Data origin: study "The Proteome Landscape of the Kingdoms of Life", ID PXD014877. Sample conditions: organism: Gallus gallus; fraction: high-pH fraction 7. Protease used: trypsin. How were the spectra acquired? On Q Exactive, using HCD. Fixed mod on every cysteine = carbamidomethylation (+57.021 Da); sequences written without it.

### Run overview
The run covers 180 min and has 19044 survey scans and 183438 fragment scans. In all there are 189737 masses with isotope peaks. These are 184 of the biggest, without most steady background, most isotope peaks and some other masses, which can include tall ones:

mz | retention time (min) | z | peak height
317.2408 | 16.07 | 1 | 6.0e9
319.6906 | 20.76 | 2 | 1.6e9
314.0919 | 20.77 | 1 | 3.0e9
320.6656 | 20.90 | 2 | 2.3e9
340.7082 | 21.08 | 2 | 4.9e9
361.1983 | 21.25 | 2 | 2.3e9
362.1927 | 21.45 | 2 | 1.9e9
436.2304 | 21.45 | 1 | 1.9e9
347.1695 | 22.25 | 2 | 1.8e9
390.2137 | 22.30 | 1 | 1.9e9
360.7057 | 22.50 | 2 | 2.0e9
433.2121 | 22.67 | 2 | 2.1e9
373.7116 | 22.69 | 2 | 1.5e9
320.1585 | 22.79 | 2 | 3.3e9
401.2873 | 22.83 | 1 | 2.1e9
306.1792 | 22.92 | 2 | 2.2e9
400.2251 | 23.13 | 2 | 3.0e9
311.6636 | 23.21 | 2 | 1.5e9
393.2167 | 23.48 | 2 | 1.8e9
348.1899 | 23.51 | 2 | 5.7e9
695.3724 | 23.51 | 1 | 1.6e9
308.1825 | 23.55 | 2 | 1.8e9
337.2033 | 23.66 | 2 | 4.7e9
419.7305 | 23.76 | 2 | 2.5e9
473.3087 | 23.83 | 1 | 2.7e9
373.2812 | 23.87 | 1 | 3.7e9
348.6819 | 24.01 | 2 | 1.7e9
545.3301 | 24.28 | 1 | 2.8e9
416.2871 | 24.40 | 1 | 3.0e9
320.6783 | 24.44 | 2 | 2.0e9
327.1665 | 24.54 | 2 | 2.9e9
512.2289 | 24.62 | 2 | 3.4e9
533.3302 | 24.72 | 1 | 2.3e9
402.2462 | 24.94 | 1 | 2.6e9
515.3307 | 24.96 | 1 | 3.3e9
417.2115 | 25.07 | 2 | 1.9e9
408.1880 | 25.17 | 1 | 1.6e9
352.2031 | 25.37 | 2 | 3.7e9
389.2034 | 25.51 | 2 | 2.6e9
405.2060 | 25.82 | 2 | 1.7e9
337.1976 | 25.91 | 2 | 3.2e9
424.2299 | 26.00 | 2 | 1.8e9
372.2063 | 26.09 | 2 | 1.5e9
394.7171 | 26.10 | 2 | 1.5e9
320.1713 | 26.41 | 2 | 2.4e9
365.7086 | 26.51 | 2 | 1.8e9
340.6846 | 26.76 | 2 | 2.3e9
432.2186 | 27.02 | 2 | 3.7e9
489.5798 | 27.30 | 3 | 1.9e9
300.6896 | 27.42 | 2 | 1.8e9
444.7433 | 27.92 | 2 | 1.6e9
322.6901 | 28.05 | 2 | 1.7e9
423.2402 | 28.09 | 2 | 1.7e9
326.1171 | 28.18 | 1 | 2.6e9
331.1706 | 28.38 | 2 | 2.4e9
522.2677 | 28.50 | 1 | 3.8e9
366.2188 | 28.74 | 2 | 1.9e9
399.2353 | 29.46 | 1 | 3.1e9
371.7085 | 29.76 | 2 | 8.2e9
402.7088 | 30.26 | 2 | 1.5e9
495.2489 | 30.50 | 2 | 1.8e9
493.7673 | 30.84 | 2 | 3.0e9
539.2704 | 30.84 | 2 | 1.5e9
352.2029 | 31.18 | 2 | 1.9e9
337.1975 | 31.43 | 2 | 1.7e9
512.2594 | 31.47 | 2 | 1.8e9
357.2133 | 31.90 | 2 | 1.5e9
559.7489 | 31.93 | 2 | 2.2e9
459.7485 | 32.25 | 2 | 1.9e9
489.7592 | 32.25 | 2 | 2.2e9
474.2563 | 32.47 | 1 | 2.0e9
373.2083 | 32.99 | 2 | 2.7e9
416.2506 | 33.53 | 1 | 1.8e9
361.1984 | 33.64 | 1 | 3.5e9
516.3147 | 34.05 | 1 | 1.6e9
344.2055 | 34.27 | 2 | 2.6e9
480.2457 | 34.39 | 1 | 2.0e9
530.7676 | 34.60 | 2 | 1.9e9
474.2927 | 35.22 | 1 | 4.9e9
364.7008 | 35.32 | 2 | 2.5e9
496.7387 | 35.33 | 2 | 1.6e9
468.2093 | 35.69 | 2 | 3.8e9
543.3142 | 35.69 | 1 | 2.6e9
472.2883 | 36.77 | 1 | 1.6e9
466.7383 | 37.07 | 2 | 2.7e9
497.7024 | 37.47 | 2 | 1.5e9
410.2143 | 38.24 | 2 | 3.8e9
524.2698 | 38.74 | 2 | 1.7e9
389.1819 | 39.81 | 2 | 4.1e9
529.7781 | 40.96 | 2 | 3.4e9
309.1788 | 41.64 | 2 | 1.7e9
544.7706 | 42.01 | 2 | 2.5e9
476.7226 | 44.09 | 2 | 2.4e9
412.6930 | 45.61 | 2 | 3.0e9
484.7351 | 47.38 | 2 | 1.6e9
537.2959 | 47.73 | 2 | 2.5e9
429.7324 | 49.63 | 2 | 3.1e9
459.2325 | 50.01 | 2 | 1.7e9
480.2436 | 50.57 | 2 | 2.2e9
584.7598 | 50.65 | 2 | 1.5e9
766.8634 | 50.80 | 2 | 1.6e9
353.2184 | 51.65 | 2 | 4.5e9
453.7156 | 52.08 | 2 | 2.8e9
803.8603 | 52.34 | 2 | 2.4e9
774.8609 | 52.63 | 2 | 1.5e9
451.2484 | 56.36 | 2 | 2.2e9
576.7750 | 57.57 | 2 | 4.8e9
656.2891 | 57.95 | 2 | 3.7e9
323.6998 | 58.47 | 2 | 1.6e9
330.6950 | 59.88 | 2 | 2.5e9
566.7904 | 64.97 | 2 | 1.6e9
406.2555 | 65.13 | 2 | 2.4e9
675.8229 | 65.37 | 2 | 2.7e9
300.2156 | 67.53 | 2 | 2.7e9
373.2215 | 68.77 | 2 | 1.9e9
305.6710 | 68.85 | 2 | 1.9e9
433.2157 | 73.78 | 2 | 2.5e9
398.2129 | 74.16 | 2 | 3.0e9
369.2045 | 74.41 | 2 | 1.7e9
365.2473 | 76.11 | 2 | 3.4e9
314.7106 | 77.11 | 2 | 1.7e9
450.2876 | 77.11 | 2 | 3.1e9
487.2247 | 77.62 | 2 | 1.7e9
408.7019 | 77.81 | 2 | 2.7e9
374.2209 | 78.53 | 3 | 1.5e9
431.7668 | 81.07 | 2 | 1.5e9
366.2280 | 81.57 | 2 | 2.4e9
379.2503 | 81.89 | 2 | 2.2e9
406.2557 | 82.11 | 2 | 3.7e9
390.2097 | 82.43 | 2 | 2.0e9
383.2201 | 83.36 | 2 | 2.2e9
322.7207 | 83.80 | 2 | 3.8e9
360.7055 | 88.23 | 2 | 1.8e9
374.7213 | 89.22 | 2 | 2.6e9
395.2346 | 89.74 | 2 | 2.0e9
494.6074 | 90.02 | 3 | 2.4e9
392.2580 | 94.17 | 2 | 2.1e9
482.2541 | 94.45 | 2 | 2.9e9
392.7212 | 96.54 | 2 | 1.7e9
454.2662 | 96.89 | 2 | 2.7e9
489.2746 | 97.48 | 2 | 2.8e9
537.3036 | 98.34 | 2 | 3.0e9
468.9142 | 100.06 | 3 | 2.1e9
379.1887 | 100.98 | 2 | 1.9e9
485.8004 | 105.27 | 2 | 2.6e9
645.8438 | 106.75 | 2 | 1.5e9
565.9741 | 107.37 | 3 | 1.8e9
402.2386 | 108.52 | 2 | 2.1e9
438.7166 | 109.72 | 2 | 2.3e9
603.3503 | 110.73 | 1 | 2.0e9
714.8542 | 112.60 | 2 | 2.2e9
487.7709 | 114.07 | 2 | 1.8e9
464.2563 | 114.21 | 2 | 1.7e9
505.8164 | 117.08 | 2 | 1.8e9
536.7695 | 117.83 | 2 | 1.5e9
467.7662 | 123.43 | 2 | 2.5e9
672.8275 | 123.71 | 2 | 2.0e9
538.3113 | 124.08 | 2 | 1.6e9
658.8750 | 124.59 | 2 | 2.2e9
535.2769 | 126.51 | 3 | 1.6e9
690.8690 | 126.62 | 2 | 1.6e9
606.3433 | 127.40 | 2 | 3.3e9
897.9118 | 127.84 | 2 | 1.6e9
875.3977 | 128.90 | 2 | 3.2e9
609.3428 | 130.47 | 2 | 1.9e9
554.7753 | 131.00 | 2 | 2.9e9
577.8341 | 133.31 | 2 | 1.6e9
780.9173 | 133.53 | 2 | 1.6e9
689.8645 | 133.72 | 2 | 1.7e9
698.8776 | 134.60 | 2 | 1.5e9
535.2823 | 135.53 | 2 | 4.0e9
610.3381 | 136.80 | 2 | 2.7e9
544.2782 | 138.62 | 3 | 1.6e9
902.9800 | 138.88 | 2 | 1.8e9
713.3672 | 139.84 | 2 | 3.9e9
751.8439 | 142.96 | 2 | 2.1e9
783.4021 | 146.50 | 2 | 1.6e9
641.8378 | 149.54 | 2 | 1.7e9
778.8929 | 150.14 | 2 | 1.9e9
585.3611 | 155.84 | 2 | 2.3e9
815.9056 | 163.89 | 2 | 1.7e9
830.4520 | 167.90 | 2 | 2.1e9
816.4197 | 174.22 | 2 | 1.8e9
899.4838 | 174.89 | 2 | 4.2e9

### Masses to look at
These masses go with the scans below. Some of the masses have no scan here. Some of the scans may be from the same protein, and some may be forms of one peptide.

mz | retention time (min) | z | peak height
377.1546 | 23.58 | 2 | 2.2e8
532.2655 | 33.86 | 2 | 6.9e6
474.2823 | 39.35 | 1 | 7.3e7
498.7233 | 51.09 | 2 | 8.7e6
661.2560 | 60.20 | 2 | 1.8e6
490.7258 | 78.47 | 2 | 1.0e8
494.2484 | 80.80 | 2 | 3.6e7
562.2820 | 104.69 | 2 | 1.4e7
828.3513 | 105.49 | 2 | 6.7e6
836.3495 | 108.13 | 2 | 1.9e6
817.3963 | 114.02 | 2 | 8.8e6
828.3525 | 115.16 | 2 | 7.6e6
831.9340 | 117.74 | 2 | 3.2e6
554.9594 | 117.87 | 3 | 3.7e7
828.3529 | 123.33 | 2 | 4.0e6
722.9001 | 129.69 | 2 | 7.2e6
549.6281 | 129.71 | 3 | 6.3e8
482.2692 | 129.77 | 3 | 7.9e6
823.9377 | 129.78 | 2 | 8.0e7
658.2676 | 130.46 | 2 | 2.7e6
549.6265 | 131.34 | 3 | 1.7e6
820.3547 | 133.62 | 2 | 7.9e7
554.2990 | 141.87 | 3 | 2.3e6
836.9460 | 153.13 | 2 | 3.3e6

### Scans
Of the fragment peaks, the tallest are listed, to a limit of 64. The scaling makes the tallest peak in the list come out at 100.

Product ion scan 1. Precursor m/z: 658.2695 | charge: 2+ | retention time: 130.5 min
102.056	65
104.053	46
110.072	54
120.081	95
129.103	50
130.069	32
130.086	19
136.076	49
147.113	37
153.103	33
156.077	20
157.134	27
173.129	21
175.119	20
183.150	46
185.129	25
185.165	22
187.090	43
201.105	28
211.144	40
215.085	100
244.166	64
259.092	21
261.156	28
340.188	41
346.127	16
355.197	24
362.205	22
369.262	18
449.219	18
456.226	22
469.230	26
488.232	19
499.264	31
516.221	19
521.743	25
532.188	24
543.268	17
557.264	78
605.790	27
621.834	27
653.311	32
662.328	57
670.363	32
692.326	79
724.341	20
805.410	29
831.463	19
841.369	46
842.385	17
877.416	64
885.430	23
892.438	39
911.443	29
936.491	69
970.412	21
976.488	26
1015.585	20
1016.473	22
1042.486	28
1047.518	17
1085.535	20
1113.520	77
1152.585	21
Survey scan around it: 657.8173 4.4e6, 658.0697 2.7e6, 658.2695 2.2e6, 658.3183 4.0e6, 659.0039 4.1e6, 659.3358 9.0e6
Best match: [Delta:H(2)C(2)]-MGMEGMGFGMNK
How sure: highly likely, 85%
Not ruled out: another sequence or form (less likely, 15%)
Labelled peaks: 102.056 imm(E), 104.053 imm(M), 120.081 imm(F), 129.103 y1-H2O, 130.069 a1, 130.086 y1-NH3, 147.113 y1, 187.090 a2, 215.085 b2, 261.156 y2, 346.127 b3, 449.219 y4, 532.188 b5, 653.311 y6, 841.369 y8, 970.412 y9

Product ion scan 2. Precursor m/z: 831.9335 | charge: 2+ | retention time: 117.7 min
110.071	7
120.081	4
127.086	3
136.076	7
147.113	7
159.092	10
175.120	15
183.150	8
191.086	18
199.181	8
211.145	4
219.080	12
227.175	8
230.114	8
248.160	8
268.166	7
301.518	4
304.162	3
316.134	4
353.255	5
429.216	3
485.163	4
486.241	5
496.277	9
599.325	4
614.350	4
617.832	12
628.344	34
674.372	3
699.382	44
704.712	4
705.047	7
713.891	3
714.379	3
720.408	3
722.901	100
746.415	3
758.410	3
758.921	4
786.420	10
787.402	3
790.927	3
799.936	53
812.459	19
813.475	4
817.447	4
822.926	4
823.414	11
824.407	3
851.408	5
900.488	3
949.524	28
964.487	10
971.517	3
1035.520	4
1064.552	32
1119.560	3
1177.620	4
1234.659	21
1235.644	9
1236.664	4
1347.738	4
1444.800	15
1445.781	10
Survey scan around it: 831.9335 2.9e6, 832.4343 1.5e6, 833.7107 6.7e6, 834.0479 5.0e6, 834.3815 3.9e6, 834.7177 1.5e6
Best match: M[Oxidation]APLGIDHIAPNIER
How sure: almost certain, 99%
Not ruled out: -
Labelled peaks: 110.071 imm(H), 175.120 y1, 183.150 int(PL-CO), 191.086 a2, 211.145 int(PL), 219.080 b2, 268.166 int(PLG), 304.162 y2, 316.134 b3, 429.216 b4, 486.241 b5, 496.277 int(PLGID), 599.325 b6, 617.832 y11++, 628.344 y5, 674.372 y12++, 699.382 y6, 713.891 y13-H2O++, 714.379 y13-NH3++, 722.901 y13++, 758.410 y14++, 799.936 precursor-CH4SO++, 812.459 y7, 822.926 precursor-H2O++, 823.414 precursor-NH3++, 851.408 b8, 949.524 y8, 964.487 b9, 1035.520 b10, 1064.552 y9, 1177.620 y10, 1234.659 y11, 1347.738 y12, 1444.800 y13

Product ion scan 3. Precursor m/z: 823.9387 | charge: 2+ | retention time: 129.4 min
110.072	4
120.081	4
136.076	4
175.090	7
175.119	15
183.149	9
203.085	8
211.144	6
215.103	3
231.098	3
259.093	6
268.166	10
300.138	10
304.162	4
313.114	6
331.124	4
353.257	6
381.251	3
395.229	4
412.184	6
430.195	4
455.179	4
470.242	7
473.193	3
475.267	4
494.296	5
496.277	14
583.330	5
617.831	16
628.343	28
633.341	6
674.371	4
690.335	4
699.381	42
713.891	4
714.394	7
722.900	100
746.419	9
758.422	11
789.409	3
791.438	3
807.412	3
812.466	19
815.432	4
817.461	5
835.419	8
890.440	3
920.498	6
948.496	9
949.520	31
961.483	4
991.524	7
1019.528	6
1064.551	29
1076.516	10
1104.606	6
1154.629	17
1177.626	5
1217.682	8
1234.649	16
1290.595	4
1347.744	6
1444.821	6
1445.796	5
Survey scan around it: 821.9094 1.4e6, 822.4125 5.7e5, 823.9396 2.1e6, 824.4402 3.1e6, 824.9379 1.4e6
Against scan 2, the neutral mass is about 15.99 Da lighter. Shared peaks include scan 2's y9, y10, y11, y11++, y12, y12++, y13++ and y14++. Moved by the same mass: that scan's b2 to 203.085, b3 to 300.138, b5 to 470.242, b6 to 583.330, b8 to 835.419.
Best match: MAPLGIDHIAPNIER
How sure: almost certain, 99%
Not ruled out: -
Labelled peaks: 110.072 imm(H), 175.090 a2, 175.119 y1, 183.149 int(PL-CO), 203.085 b2, 211.144 int(PL), 268.166 int(PLG), 300.138 b3, 304.162 y2, 381.251 int(PLGI), 470.242 b5, 475.267 y8++, 496.277 int(PLGID), 583.330 b6, 617.831 y11++, 628.343 y5, 633.341 int(PLGIDH), 674.371 y12++, 699.381 y6, 713.891 y13-H2O++, 714.394 y13-NH3++, 722.900 y13++, 758.422 y14++, 812.466 y7, 815.432 precursor-NH3++, 835.419 b8, 920.498 a9, 948.496 b9, 949.520 y8, 1019.528 b10, 1064.551 y9, 1177.626 y10, 1234.649 y11, 1347.744 y12

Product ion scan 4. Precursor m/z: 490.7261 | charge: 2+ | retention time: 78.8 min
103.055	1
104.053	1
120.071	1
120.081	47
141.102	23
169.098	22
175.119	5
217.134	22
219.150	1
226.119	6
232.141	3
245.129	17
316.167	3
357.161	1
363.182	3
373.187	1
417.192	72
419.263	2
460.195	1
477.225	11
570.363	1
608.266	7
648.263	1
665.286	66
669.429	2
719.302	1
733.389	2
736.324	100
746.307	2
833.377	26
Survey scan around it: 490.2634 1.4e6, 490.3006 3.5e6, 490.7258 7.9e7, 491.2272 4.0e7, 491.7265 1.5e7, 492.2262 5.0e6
Best match: FPAGMNMGR
How sure: almost certain, 99%
Not ruled out: -
Labelled peaks: 104.053 imm(M), 120.081 imm(F), 141.102 int(PA-CO), 169.098 int(PA), 175.119 y1, 217.134 a2, 226.119 int(PAG), 232.141 y2, 245.129 b2, 316.167 b3, 357.161 int(PAGM), 363.182 y3, 373.187 b4, 417.192 y8++, 460.195 y4-NH3, 477.225 y4, 608.266 y5, 648.263 y6-NH3, 665.286 y6, 719.302 y7-NH3, 736.324 y7, 833.377 y8

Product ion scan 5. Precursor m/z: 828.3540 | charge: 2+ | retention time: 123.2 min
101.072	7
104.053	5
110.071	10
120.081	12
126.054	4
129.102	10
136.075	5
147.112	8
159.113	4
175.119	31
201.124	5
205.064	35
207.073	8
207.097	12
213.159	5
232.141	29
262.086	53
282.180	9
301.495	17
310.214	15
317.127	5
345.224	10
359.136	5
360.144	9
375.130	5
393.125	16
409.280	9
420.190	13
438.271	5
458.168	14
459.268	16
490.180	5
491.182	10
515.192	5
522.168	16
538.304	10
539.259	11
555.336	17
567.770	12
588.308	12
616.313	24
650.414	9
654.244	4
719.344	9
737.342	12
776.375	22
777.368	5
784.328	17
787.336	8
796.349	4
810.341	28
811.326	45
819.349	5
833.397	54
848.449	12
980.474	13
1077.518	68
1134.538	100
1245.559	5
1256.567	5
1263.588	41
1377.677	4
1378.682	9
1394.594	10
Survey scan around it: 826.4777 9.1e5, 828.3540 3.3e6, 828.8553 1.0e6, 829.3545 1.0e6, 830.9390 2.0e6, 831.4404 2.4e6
Best match: M[Oxidation]GGMEGPFGGMENIGR
How sure: almost certain, 99%
Not ruled out: -
Labelled peaks: 104.053 imm(M), 120.081 imm(F), 175.119 y1, 205.064 b2, 232.141 y2, 262.086 b3, 345.224 y3, 393.125 b4, 458.168 b5-CH4SO, 459.268 y4, 515.192 b6-CH4SO, 522.168 b5, 539.259 y10++, 567.770 y11++, 588.308 y5, 719.344 y6, 776.375 y7, 796.349 precursor-CH4SO++, 819.349 precursor-H2O++, 833.397 y8, 980.474 y9, 1077.518 y10, 1134.538 y11, 1245.559 y12-H2O, 1263.588 y12

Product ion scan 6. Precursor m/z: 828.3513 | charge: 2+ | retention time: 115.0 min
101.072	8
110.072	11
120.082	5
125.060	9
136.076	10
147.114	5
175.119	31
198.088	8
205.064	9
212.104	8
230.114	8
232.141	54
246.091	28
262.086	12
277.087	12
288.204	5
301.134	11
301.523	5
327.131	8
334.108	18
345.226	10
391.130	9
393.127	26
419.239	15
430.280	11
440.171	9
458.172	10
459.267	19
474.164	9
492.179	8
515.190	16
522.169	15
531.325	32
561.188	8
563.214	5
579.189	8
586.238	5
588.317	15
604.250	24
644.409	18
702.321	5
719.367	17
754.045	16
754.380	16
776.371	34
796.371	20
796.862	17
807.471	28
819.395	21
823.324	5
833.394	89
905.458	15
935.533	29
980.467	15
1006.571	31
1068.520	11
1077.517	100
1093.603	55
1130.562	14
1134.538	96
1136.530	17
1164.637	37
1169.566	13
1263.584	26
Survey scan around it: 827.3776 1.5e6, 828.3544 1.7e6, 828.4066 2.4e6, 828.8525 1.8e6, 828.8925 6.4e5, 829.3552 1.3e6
The same precursor as scan 5, but 8 min earlier. Shared peaks include that scan's y4, y5, y7, y8, y9, y10, y11 and y12.
Best match: M[Oxidation]GGMEGPFGGMENIGR
How sure: highly likely, 95%
Not ruled out: MGGM[Oxidation]EGPFGGMENIGR (less likely, 5%)
The fragments leave the site open.
Labelled peaks for the leading candidate: 120.082 imm(F), 175.119 y1, 198.088 b3-CH4SO, 205.064 b2, 232.141 y2, 246.091 int(GGM), 262.086 b3, 345.226 y3, 393.127 b4, 458.172 b5-CH4SO, 459.267 y4, 515.190 b6-CH4SO, 522.169 b5, 561.188 b6-H2O, 579.189 b6, 588.317 y5, 702.321 y6-NH3, 776.371 y7, 823.324 b8, 833.394 y8, 980.467 y9, 1077.517 y10, 1134.538 y11, 1263.584 y12
Probable co-eluting peptide: ASGEM[Oxidation]ASAQYITAALR, 2+, precursor 828.41. Ions: 288.204 y2, 430.280 y4, 492.179 b5, 531.325 y5, 563.214 b6, 644.409 y6, 807.471 y7, 935.533 y8, 1006.571 y9, 1093.603 y10, 1164.637 y11

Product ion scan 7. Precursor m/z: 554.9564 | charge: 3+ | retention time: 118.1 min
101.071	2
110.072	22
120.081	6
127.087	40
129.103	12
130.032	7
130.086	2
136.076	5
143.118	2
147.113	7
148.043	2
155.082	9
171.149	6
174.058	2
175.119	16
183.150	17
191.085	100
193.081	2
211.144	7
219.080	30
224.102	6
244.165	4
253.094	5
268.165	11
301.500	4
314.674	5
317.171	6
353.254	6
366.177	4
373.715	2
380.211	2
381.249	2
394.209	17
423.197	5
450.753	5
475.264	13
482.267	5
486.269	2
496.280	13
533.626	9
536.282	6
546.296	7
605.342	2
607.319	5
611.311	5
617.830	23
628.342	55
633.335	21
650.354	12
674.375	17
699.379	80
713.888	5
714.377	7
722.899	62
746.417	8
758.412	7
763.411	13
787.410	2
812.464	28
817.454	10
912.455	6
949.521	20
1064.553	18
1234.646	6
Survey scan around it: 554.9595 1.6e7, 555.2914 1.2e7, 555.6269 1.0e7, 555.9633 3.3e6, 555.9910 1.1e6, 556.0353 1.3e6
Same neutral mass as scan 2, in a different charge state and at about the same time. The peaks in common include scan 2's y7, y8, y9, y11, y11++, y12++, y13++ and y14++.
Best match: M[Oxidation]APLGIDHIAPNIER
How sure: highly likely, 90%
Not ruled out: -
Labelled peaks: 110.072 imm(H), 155.082 b2-CH4SO, 175.119 y1, 183.150 int(PL-CO), 191.085 a2, 211.144 int(PL), 219.080 b2, 253.094 int(DH), 268.165 int(PLG), 314.674 y5++, 366.177 int(IDH), 381.249 int(PLGI), 423.197 int(GIDH), 475.264 y8++, 482.267 y13+++, 496.280 int(PLGID), 533.626 precursor-CH4SO+++, 611.311 y5-NH3, 617.830 y11++, 628.342 y5, 633.335 int(PLGIDH), 650.354 b7-CH4SO, 674.375 y12++, 699.379 y6, 713.888 y13-H2O++, 722.899 y13++, 758.412 y14++, 787.410 b8-CH4SO, 812.464 y7, 949.521 y8, 1064.553 y9, 1234.646 y11

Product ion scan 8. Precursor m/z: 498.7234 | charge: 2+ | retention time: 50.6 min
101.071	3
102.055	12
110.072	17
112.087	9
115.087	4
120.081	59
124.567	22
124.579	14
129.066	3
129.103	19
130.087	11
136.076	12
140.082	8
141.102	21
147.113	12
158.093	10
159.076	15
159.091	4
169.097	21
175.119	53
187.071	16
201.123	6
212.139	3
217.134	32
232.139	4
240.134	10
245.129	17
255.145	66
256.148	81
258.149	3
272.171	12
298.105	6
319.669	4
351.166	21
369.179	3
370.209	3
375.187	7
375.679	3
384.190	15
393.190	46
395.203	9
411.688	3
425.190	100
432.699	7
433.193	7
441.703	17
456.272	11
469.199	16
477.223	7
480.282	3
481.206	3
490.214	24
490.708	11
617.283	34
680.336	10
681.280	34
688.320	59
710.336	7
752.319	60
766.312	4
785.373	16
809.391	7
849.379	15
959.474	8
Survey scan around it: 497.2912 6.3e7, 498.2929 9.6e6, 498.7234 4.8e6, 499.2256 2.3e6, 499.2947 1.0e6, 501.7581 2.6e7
Relative to scan 4, this peptide measures about 15.99 Da heavier. The peaks in common include that scan's b2, y1, y2 and y4. Shifted by that mass, divided by the ion's charge: scan 4's y6 to 681.280, y7 to 752.319, y8 to 849.379, y8++ to 425.190.
Best match: FPAGM[Oxidation]NMGR
How sure: almost certain, 98%
Not ruled out: -
Labelled peaks: 112.087 imm(R-NH3), 120.081 imm(F), 158.093 y1-NH3, 175.119 y1, 217.134 a2, 232.139 y2, 245.129 b2, 393.190 y8-CH4SO++, 425.190 y8++, 477.223 y4, 490.214 precursor-NH3++, 617.283 y6-CH4SO, 681.280 y6, 688.320 y7-CH4SO, 752.319 y7, 785.373 y8-CH4SO, 849.379 y8

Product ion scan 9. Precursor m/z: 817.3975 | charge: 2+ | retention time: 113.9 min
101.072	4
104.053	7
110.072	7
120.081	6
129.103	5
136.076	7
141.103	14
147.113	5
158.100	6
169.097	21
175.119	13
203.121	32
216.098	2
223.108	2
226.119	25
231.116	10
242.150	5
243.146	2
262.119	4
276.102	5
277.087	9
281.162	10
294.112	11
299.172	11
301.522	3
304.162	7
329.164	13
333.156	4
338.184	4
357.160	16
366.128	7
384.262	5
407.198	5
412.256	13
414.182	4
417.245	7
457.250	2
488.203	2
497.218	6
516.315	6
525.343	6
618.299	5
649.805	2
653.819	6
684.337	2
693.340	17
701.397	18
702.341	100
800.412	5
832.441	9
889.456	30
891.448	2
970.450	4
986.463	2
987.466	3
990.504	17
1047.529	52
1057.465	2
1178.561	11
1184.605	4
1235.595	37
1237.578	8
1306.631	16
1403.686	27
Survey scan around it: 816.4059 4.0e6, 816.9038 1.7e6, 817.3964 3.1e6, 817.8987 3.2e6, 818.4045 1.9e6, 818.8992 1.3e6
Best match: MVPAGMGTGMGQVIER
How sure: almost certain, 99%
Not ruled out: -
Labelled peaks: 101.072 imm(Q), 104.053 imm(M), 141.103 int(PA-CO), 169.097 int(PA), 175.119 y1, 203.121 a2, 216.098 int(GTG), 226.119 int(PAG), 231.116 b2, 304.162 y2, 357.160 int(PAGM), 414.182 int(PAGMG), 417.245 y3, 516.315 y4, 618.299 y12++, 653.819 y13++, 693.340 y14-H2O++, 701.397 y6, 702.341 y14++, 832.441 y7, 889.456 y8, 990.504 y9, 1047.529 y10, 1178.561 y11, 1235.595 y12, 1306.631 y13, 1403.686 y14

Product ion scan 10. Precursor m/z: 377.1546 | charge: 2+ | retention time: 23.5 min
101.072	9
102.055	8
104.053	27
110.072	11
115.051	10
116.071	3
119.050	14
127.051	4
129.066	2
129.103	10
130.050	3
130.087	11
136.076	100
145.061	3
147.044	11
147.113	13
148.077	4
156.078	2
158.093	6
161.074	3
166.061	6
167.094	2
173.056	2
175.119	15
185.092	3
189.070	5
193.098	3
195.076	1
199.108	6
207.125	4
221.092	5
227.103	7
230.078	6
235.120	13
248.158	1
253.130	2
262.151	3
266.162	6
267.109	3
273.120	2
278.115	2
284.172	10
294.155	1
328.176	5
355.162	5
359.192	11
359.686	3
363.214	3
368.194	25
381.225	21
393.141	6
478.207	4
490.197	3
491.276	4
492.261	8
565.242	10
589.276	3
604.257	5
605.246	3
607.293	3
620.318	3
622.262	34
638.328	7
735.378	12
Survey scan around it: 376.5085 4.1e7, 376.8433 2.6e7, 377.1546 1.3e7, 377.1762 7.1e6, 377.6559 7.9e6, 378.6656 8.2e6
Best match: MGSGMDR
How sure: highly likely, 95%
Not ruled out: -
Labelled peaks: 104.053 imm(M), 158.093 y1-NH3, 161.074 a2, 175.119 y1, 189.070 b2, 273.120 y2-NH3, 478.207 y4, 565.242 y5, 604.257 y6-H2O, 622.262 y6

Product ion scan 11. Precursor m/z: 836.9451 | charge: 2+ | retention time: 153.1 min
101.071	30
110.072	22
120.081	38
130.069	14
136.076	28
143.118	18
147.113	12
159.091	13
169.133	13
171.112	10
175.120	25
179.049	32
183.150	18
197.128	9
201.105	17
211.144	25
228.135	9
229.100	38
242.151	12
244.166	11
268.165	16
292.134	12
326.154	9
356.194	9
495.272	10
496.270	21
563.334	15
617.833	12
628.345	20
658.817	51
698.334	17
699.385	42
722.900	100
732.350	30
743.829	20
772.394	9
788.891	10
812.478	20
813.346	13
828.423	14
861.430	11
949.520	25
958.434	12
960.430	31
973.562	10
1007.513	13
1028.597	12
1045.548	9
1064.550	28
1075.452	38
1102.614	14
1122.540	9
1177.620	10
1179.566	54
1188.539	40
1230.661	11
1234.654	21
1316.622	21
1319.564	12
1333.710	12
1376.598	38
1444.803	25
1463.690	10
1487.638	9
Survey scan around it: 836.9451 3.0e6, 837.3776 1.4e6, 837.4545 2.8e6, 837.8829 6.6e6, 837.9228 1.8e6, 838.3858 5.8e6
Relative to scan 3, the neutral mass is about 26.01 Da heavier. Recurring here: that scan's y5, y6, y8, y9, y10, y11, y11++ and y13++. Shifted by that mass: scan 3's b2 to 229.100, b3 to 326.154, b8 to 861.430, b10 to 1045.548.
Best match: [Delta:H(2)C(2)]-MAPLGIDHIAPNIER
How sure: more likely than not, 70%
Not ruled out: another sequence or form (less likely, 30%)
Labelled peaks: 110.072 imm(H), 130.069 a1, 175.120 y1, 201.105 a2, 229.100 b2, 268.165 int(PLG), 326.154 b3, 617.833 y11++, 628.345 y5, 699.385 y6, 722.900 y13++, 828.423 precursor-NH3++, 861.430 b8, 949.520 y8, 1045.548 b10, 1064.550 y9, 1177.620 y10, 1234.654 y11, 1444.803 y13

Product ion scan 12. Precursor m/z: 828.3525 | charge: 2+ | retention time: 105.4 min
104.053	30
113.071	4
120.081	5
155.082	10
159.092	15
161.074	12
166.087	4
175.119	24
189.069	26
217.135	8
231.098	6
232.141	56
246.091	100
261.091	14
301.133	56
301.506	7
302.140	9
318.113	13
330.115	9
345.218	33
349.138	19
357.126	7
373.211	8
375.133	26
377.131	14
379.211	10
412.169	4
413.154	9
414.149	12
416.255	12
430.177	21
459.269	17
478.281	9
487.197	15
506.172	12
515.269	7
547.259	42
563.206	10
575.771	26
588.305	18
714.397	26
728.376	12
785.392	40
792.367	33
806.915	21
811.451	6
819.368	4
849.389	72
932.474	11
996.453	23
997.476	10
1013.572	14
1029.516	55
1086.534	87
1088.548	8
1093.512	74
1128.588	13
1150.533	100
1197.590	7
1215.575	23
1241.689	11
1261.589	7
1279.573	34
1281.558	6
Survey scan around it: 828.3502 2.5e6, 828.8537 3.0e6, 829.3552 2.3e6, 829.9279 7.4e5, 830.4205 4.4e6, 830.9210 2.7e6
Same precursor as scan 6, but 10 min earlier. A modification may sit on another residue here, which would move the fragments between the two sites. Shared peaks include that scan's y1, y2, y4 and y5.
Best match: MGGMEGPFGGM[Oxidation]ENIGR
How sure: almost certain, 99%
Not ruled out: -
Labelled peaks: 104.053 imm(M), 120.081 imm(F), 155.082 int(GP), 161.074 a2, 175.119 y1, 189.069 b2, 232.141 y2, 246.091 b3, 261.091 int(ME), 318.113 int(GME), 349.138 a4, 375.133 int(GGME), 377.131 b4, 459.269 y4, 506.172 b5, 547.259 y10++, 575.771 y11++, 588.305 y5, 785.392 y8-CH4SO, 792.367 y7, 849.389 y8, 996.453 y9, 1029.516 y10-CH4SO, 1086.534 y11-CH4SO, 1093.512 y10, 1150.533 y11, 1215.575 y12-CH4SO, 1279.573 y12

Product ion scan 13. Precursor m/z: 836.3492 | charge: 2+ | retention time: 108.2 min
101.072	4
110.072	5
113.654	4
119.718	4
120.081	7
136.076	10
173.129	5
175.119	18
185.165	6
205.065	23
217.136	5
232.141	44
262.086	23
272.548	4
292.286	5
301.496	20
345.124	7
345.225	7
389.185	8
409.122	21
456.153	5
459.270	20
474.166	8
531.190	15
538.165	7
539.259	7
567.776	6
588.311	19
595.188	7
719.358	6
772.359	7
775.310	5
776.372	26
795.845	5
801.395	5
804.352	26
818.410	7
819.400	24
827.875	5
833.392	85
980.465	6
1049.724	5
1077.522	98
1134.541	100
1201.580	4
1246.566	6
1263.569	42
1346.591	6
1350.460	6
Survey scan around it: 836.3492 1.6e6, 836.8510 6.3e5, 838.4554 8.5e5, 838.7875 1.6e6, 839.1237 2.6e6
Against scan 5, the neutral mass is about 15.99 Da heavier. The peaks in common include that scan's y7, y8, y9, y10, y10++, y11, y11++ and y12. Shifted by that mass: that scan's b4 to 409.122, b5 to 538.165.
Best match: M[Oxidation]GGM[Oxidation]EGPFGGMENIGR
How sure: almost certain, 99%
Not ruled out: -
Labelled peaks: 120.081 imm(F), 175.119 y1, 205.065 b2, 232.141 y2, 262.086 b3, 345.124 b4-CH4SO, 345.225 y3, 409.122 b4, 459.270 y4, 474.166 b5-CH4SO, 531.190 b6-CH4SO, 538.165 b5, 539.259 y10++, 567.776 y11++, 588.311 y5, 595.188 b6, 719.358 y6, 775.310 b8-CH4SO, 776.372 y7, 804.352 precursor-CH4SO++, 833.392 y8, 980.465 y9, 1077.522 y10, 1134.541 y11, 1246.566 y12-NH3, 1263.569 y12

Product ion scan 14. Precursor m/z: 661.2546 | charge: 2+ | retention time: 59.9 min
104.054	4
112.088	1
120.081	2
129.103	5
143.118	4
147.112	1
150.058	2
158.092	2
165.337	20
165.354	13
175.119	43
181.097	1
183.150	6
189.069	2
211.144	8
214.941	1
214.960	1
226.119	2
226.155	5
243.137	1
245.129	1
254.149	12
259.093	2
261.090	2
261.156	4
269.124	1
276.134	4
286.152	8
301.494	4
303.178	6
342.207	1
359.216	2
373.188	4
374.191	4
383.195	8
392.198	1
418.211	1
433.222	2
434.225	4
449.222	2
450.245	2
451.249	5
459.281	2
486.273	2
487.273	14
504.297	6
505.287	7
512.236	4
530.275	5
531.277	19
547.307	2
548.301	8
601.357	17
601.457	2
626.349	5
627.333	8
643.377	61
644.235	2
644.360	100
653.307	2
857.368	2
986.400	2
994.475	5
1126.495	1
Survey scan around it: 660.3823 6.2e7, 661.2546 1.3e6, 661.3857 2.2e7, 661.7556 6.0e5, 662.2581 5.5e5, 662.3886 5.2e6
Compared with scan 1, this peptide measures about 5.97 Da heavier. The peaks in common include that scan's y1, y2, y4 and y6.
Best match: MGM[Oxidation]EGM[Oxidation]GFGMNK
How sure: more likely than not, 80%
Not ruled out: M[Oxidation]GMEGM[Oxidation]GFGMNK (less likely, 5%)
The fragments leave the site open.
Labelled peaks for the leading candidate: 104.054 imm(M), 120.081 imm(F), 129.103 y1-H2O, 147.112 y1, 189.069 b2, 261.156 y2, 392.198 y3, 449.222 y4, 653.307 y6, 857.368 y8, 986.400 y9

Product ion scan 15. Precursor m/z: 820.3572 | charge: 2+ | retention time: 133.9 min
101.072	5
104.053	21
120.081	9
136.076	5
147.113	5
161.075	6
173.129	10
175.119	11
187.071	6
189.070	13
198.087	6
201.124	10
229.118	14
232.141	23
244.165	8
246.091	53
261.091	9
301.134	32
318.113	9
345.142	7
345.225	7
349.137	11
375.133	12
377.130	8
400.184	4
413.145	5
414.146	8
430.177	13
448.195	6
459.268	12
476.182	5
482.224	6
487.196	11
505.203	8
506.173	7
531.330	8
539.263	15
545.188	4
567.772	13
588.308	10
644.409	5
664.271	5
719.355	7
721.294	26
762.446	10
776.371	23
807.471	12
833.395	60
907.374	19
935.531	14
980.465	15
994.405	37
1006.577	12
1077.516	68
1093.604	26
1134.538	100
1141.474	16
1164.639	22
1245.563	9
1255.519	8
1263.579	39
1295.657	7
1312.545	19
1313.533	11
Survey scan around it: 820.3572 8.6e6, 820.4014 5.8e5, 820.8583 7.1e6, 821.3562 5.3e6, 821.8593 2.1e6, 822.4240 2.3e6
Compared with scan 6, this peptide measures about 15.99 Da lighter. Shared peaks include scan 6's y4, y5, y7, y8, y9, y10, y11 and y12. Shifted by that mass: scan 6's b2 to 189.070, b3 to 246.091, b4 to 377.130, b5 to 506.173.
Best match: MGGMEGPFGGMENIGR
How sure: almost certain, 99%
Not ruled out: -
Labelled peaks: 104.053 imm(M), 120.081 imm(F), 161.075 a2, 175.119 y1, 187.071 int(EG), 189.070 b2, 232.141 y2, 246.091 b3, 261.091 int(ME), 318.113 int(GME), 345.225 y3, 349.137 a4, 375.133 int(MEN), 377.130 b4, 459.268 y4, 482.224 y9-NH3++, 506.173 b5, 539.263 y10++, 545.188 b6-H2O, 567.772 y11++, 588.308 y5, 719.355 y6, 776.371 y7, 833.395 y8, 980.465 y9, 1077.516 y10, 1134.538 y11, 1245.563 y12-H2O, 1263.579 y12
Probable co-eluting peptide: ASGEMASAQYITAALR, 2+, precursor 820.41. Ions: 345.142 b4, 476.182 b5, 644.409 y6, 807.471 y7, 935.531 y8, 1093.604 y10, 1164.639 y11

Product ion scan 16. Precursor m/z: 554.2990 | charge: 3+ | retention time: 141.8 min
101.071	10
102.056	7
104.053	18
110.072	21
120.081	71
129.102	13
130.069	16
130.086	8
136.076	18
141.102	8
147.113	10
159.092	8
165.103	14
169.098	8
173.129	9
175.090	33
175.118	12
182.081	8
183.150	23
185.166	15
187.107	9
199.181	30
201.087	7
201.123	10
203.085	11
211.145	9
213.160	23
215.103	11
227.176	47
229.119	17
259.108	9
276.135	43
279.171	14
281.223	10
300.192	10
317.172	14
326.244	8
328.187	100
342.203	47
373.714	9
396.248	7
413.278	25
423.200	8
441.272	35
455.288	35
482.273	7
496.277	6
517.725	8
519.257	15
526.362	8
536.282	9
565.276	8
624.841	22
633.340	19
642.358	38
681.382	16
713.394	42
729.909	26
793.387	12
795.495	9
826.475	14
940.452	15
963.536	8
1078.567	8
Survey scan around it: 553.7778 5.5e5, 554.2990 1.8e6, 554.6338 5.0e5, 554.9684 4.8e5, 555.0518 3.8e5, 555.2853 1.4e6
Relative to scan 3, the neutral mass is about 14.01 Da heavier. Recurring here: scan 3's b2 and y1. Shifted by that mass, divided by the ion's charge: scan 3's y5 to 642.358, y6 to 713.394, y7 to 826.475, y8 to 963.536, y8++ to 482.273.
Best match: MAPLGIDHIAPNIE[Methyl]R
How sure: highly likely, 85%
Not ruled out: another sequence or form (less likely, 15%)
Labelled peaks: 104.053 imm(M), 110.072 imm(H), 175.090 a2, 175.118 y1, 203.085 b2, 423.200 int(GIDH), 482.273 y8++, 496.277 int(PLGID), 624.841 y11++, 633.340 int(PLGIDH), 642.358 y5, 681.382 y12++, 713.394 y6, 729.909 y13++, 826.475 y7, 963.536 y8, 1078.567 y9

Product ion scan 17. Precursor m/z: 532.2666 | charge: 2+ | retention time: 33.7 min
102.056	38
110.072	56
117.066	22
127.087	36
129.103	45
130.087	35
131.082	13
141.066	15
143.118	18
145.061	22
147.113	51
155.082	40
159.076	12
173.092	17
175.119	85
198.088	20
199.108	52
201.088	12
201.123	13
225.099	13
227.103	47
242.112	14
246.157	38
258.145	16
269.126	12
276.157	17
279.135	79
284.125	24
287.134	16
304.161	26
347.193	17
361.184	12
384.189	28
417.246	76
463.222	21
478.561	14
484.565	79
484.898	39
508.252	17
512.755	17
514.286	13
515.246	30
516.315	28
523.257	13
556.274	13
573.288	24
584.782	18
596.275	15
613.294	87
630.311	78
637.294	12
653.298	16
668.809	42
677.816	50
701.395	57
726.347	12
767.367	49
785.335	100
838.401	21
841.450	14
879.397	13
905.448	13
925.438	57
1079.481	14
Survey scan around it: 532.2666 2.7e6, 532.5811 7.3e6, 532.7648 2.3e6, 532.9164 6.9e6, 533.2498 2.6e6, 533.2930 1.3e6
Against scan 9, this peptide measures about 570.26 Da lighter. The peaks in common include scan 9's y1, y2, y3, y4 and y6.
Best match: GTGM[Oxidation]GQVIER
How sure: highly likely, 90%
Not ruled out: -
Labelled peaks: 102.056 imm(E), 131.082 a2, 141.066 b2-H2O, 159.076 b2, 175.119 y1, 198.088 b3-H2O, 287.134 y2-NH3, 304.161 y2, 417.246 y3, 516.315 y4, 523.257 precursor-H2O++, 701.395 y6, 841.450 y8-CH4SO, 905.448 y8

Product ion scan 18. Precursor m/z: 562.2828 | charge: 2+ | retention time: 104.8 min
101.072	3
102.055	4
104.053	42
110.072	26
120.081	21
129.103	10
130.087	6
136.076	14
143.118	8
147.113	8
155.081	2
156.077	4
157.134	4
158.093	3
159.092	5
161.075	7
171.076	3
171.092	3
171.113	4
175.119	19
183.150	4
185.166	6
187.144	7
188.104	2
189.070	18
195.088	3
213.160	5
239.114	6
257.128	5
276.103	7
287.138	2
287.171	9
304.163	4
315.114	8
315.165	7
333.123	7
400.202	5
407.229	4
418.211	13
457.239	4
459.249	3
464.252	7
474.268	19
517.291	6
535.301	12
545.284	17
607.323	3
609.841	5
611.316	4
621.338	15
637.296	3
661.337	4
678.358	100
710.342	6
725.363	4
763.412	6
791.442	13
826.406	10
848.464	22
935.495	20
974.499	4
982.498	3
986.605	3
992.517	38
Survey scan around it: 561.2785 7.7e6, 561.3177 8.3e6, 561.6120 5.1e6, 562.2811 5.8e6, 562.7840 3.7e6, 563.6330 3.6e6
Best match: MGSGIGFGIER
How sure: almost certain, 99%
Not ruled out: -
Labelled peaks: 102.055 imm(E), 104.053 imm(M), 120.081 imm(F), 143.118 int(GI-CO), 158.093 y1-NH3, 161.075 a2, 171.113 int(GI), 175.119 y1, 189.070 b2, 276.103 b3, 287.138 y2-NH3, 304.163 y2, 315.114 b4-H2O, 315.165 int(GSGI), 333.123 b4, 457.239 y4-NH3, 459.249 y9-H2O++, 474.268 y4, 621.338 y5, 661.337 y6-NH3, 678.358 y6, 791.442 y7, 848.464 y8, 935.495 y9, 974.499 y10-H2O, 992.517 y10

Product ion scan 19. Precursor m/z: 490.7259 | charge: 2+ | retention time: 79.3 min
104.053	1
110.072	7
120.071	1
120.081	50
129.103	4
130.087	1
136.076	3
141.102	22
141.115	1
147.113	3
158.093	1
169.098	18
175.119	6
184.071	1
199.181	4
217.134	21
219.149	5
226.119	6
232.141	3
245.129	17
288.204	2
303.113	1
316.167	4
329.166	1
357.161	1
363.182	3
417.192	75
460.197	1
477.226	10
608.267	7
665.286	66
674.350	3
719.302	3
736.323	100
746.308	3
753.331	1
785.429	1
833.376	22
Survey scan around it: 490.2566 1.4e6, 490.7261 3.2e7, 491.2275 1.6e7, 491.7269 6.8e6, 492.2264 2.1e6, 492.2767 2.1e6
Same precursor as scan 4. Recurring here: scan 4's y2, y3, y4, y5, y6, y7, y8 and y8++.
Best match: FPAGMNMGR
How sure: almost certain, 99%
Not ruled out: -
Labelled peaks: 104.053 imm(M), 120.081 imm(F), 141.102 int(PA-CO), 158.093 y1-NH3, 169.098 int(PA), 175.119 y1, 217.134 a2, 226.119 int(PAG), 232.141 y2, 245.129 b2, 303.113 int(GMN), 316.167 b3, 357.161 int(PAGM), 363.182 y3, 417.192 y8++, 460.197 y4-NH3, 477.226 y4, 608.267 y5, 665.286 y6, 719.302 y7-NH3, 736.323 y7, 833.376 y8

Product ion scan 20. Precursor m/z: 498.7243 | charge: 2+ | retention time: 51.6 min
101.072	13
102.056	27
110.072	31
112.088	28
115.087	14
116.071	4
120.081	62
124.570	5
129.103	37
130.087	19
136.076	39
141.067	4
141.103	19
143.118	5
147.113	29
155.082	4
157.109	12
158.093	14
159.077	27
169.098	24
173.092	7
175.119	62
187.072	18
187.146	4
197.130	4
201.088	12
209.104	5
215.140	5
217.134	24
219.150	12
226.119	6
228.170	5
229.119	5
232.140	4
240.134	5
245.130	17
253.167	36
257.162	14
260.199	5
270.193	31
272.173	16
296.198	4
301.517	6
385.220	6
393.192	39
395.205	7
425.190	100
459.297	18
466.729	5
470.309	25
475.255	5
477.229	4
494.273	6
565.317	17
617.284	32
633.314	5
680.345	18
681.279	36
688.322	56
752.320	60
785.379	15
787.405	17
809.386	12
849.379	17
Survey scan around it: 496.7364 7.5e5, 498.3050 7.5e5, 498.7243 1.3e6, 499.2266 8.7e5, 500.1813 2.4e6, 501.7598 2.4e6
The same precursor as scan 8. The peaks in common include that scan's b2, y1, y2, y4, y6, y7, y8 and y8++.
Best match: FPAGM[Oxidation]NMGR
How sure: highly likely, 95%
Not ruled out: FPAGMNM[Oxidation]GR (less likely, 5%)
The fragments leave the site open.
Labelled peaks for the leading candidate: 112.088 imm(R-NH3), 120.081 imm(F), 157.109 y1-H2O, 158.093 y1-NH3, 175.119 y1, 217.134 a2, 226.119 int(PAG), 232.140 y2, 245.130 b2, 393.192 y8-CH4SO++, 425.190 y8++, 466.729 precursor-CH4SO++, 477.229 y4, 617.284 y6-CH4SO, 681.279 y6, 688.322 y7-CH4SO, 752.320 y7, 785.379 y8-CH4SO, 849.379 y8

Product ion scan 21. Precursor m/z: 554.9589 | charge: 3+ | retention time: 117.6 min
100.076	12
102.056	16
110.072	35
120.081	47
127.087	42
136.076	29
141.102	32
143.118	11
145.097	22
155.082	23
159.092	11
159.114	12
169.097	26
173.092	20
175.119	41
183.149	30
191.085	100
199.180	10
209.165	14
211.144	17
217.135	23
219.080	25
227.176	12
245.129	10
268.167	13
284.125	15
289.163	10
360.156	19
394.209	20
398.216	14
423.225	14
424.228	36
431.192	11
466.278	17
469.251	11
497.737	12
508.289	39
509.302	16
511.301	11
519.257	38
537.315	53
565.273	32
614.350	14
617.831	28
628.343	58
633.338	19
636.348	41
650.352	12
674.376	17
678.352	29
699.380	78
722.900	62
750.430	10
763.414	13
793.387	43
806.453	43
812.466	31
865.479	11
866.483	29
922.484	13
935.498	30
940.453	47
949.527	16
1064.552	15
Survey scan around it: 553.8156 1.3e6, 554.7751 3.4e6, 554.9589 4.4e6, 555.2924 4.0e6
Same neutral mass as scan 2, in a different charge state and at about the same time. Shared peaks include that scan's y5, y6, y7, y8, y9, y11++, y12++ and y13++.
Best match: M[Oxidation]APLGIDHIAPNIER
How sure: almost certain, 99%
Not ruled out: -
Labelled peaks: 102.056 imm(E), 110.072 imm(H), 155.082 b2-CH4SO, 175.119 y1, 191.085 a2, 219.080 b2, 268.167 int(PLG), 617.831 y11++, 628.343 y5, 633.338 int(PLGIDH), 650.352 b7-CH4SO, 674.376 y12++, 699.380 y6, 722.900 y13++, 812.466 y7, 949.527 y8, 1064.552 y9

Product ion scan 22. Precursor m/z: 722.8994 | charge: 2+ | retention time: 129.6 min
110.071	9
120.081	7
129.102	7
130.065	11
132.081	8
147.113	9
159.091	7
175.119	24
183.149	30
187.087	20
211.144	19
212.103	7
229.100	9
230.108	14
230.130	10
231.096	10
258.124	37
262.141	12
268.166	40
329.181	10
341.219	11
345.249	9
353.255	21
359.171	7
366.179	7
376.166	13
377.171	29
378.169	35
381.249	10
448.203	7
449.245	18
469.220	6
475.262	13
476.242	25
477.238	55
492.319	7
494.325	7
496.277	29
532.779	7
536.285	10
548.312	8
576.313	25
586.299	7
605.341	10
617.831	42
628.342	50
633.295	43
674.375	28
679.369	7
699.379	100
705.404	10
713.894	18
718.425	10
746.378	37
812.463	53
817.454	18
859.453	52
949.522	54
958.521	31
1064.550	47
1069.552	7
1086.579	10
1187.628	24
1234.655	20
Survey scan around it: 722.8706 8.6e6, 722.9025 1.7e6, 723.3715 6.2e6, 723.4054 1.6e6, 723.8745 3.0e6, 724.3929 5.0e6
Relative to scan 3, the neutral mass is about 202.08 Da lighter. Shared peaks include scan 3's y6, y7, y8, y8++, y9, y11, y11++ and y12++. Moved by the same mass: scan 3's b5 to 268.166 (b3 here), b6 to 381.249 (b4 here), b10 to 817.454 (b8 here).
Best match: PLGIDHIAPNIER
How sure: almost certain, 99%
Not ruled out: -
Labelled peaks: 110.071 imm(H), 175.119 y1, 183.149 a2, 211.144 b2, 212.103 int(PN), 268.166 b3, 353.255 a4, 366.179 int(IDH), 381.249 b4, 475.262 y8++, 496.277 b5, 532.779 y9++, 617.831 y11++, 628.342 y5, 674.375 y12++, 699.379 y6, 713.894 precursor-H2O++, 812.463 y7, 817.454 b8, 949.522 y8, 1064.550 y9, 1234.655 y11

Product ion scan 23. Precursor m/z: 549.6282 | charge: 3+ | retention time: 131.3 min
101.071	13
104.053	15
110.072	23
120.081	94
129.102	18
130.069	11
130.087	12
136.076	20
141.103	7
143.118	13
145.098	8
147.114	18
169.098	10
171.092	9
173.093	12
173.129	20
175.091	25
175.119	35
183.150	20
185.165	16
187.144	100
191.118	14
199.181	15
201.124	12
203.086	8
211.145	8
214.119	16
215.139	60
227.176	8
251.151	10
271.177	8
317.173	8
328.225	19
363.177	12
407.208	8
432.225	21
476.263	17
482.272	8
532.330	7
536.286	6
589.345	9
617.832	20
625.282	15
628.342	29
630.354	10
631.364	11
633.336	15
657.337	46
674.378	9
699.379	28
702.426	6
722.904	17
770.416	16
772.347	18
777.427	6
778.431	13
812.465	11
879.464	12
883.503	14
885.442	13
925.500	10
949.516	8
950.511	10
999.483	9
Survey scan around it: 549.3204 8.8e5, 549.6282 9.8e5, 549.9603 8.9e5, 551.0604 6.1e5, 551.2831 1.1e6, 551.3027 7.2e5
Same neutral mass as scan 3, at another charge, but 2 min later. Shared peaks include scan 3's y1, y5, y6, y7, y8, y11++, y12++ and y13++.
Best match: MAPLGIDHIAPNIER
How sure: almost certain, 99%
Not ruled out: -
Labelled peaks: 104.053 imm(M), 110.072 imm(H), 175.091 a2, 175.119 y1, 203.086 b2, 482.272 y13+++, 617.832 y11++, 628.342 y5, 633.336 int(PLGIDH), 674.378 y12++, 699.379 y6, 722.904 y13++, 812.465 y7, 949.516 y8

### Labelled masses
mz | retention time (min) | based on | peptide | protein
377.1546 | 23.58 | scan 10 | MGSGMDR | HNRNPM
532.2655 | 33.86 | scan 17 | GTGM[Oxidation]GQVIER | HNRNPM
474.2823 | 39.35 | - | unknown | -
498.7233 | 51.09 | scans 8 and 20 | FPAGM[Oxidation]NMGR | HNRNPM
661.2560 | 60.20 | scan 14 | MGM[Oxidation]EGM[Oxidation]GFGMNK (site uncertain) | HNRNPM
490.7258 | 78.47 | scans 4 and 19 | FPAGMNMGR | HNRNPM
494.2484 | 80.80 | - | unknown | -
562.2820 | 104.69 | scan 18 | MGSGIGFGIER | HNRNPM
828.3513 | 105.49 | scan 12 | MGGMEGPFGGM[Oxidation]ENIGR | HNRNPM
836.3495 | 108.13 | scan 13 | M[Oxidation]GGM[Oxidation]EGPFGGMENIGR | HNRNPM
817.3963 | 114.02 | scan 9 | MVPAGMGTGMGQVIER | HNRNPM
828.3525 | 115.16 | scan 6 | M[Oxidation]GGMEGPFGGMENIGR (site uncertain) | HNRNPM
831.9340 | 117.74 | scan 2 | M[Oxidation]APLGIDHIAPNIER | HNRNPM
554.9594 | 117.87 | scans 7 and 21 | M[Oxidation]APLGIDHIAPNIER | HNRNPM
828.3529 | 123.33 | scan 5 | M[Oxidation]GGMEGPFGGMENIGR | HNRNPM
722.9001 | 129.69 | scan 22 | PLGIDHIAPNIER | HNRNPM
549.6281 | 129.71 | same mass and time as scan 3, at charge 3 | MAPLGIDHIAPNIER | HNRNPM
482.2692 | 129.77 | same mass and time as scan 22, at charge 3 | PLGIDHIAPNIER | HNRNPM
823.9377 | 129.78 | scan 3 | MAPLGIDHIAPNIER | HNRNPM
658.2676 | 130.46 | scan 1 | [Delta:H(2)C(2)]-MGMEGMGFGMNK | HNRNPM
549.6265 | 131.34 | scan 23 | MAPLGIDHIAPNIER | HNRNPM
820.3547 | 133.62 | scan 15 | MGGMEGPFGGMENIGR | HNRNPM
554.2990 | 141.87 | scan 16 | MAPLGIDHIAPNIE[Methyl]R | HNRNPM
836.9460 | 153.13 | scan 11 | [Delta:H(2)C(2)]-MAPLGIDHIAPNIER (uncertain) | HNRNPM, if the peptide is right

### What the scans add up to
- Scans 1, 2, 3, 4, 5, 6, 7, 8, 9, 10, 12, 13, 14, 15, 16, 17, 18, 19, 20, 21, 22 and 23: 9 peptides of Heterogeneous nuclear ribonucleoprotein M (HNRNPM, A0A8V1AIA0). These scans cover residues 369-405, 506-520, 535-545, 567-573 and 581-596 of its 772 residues. Scan 11 may belong here too.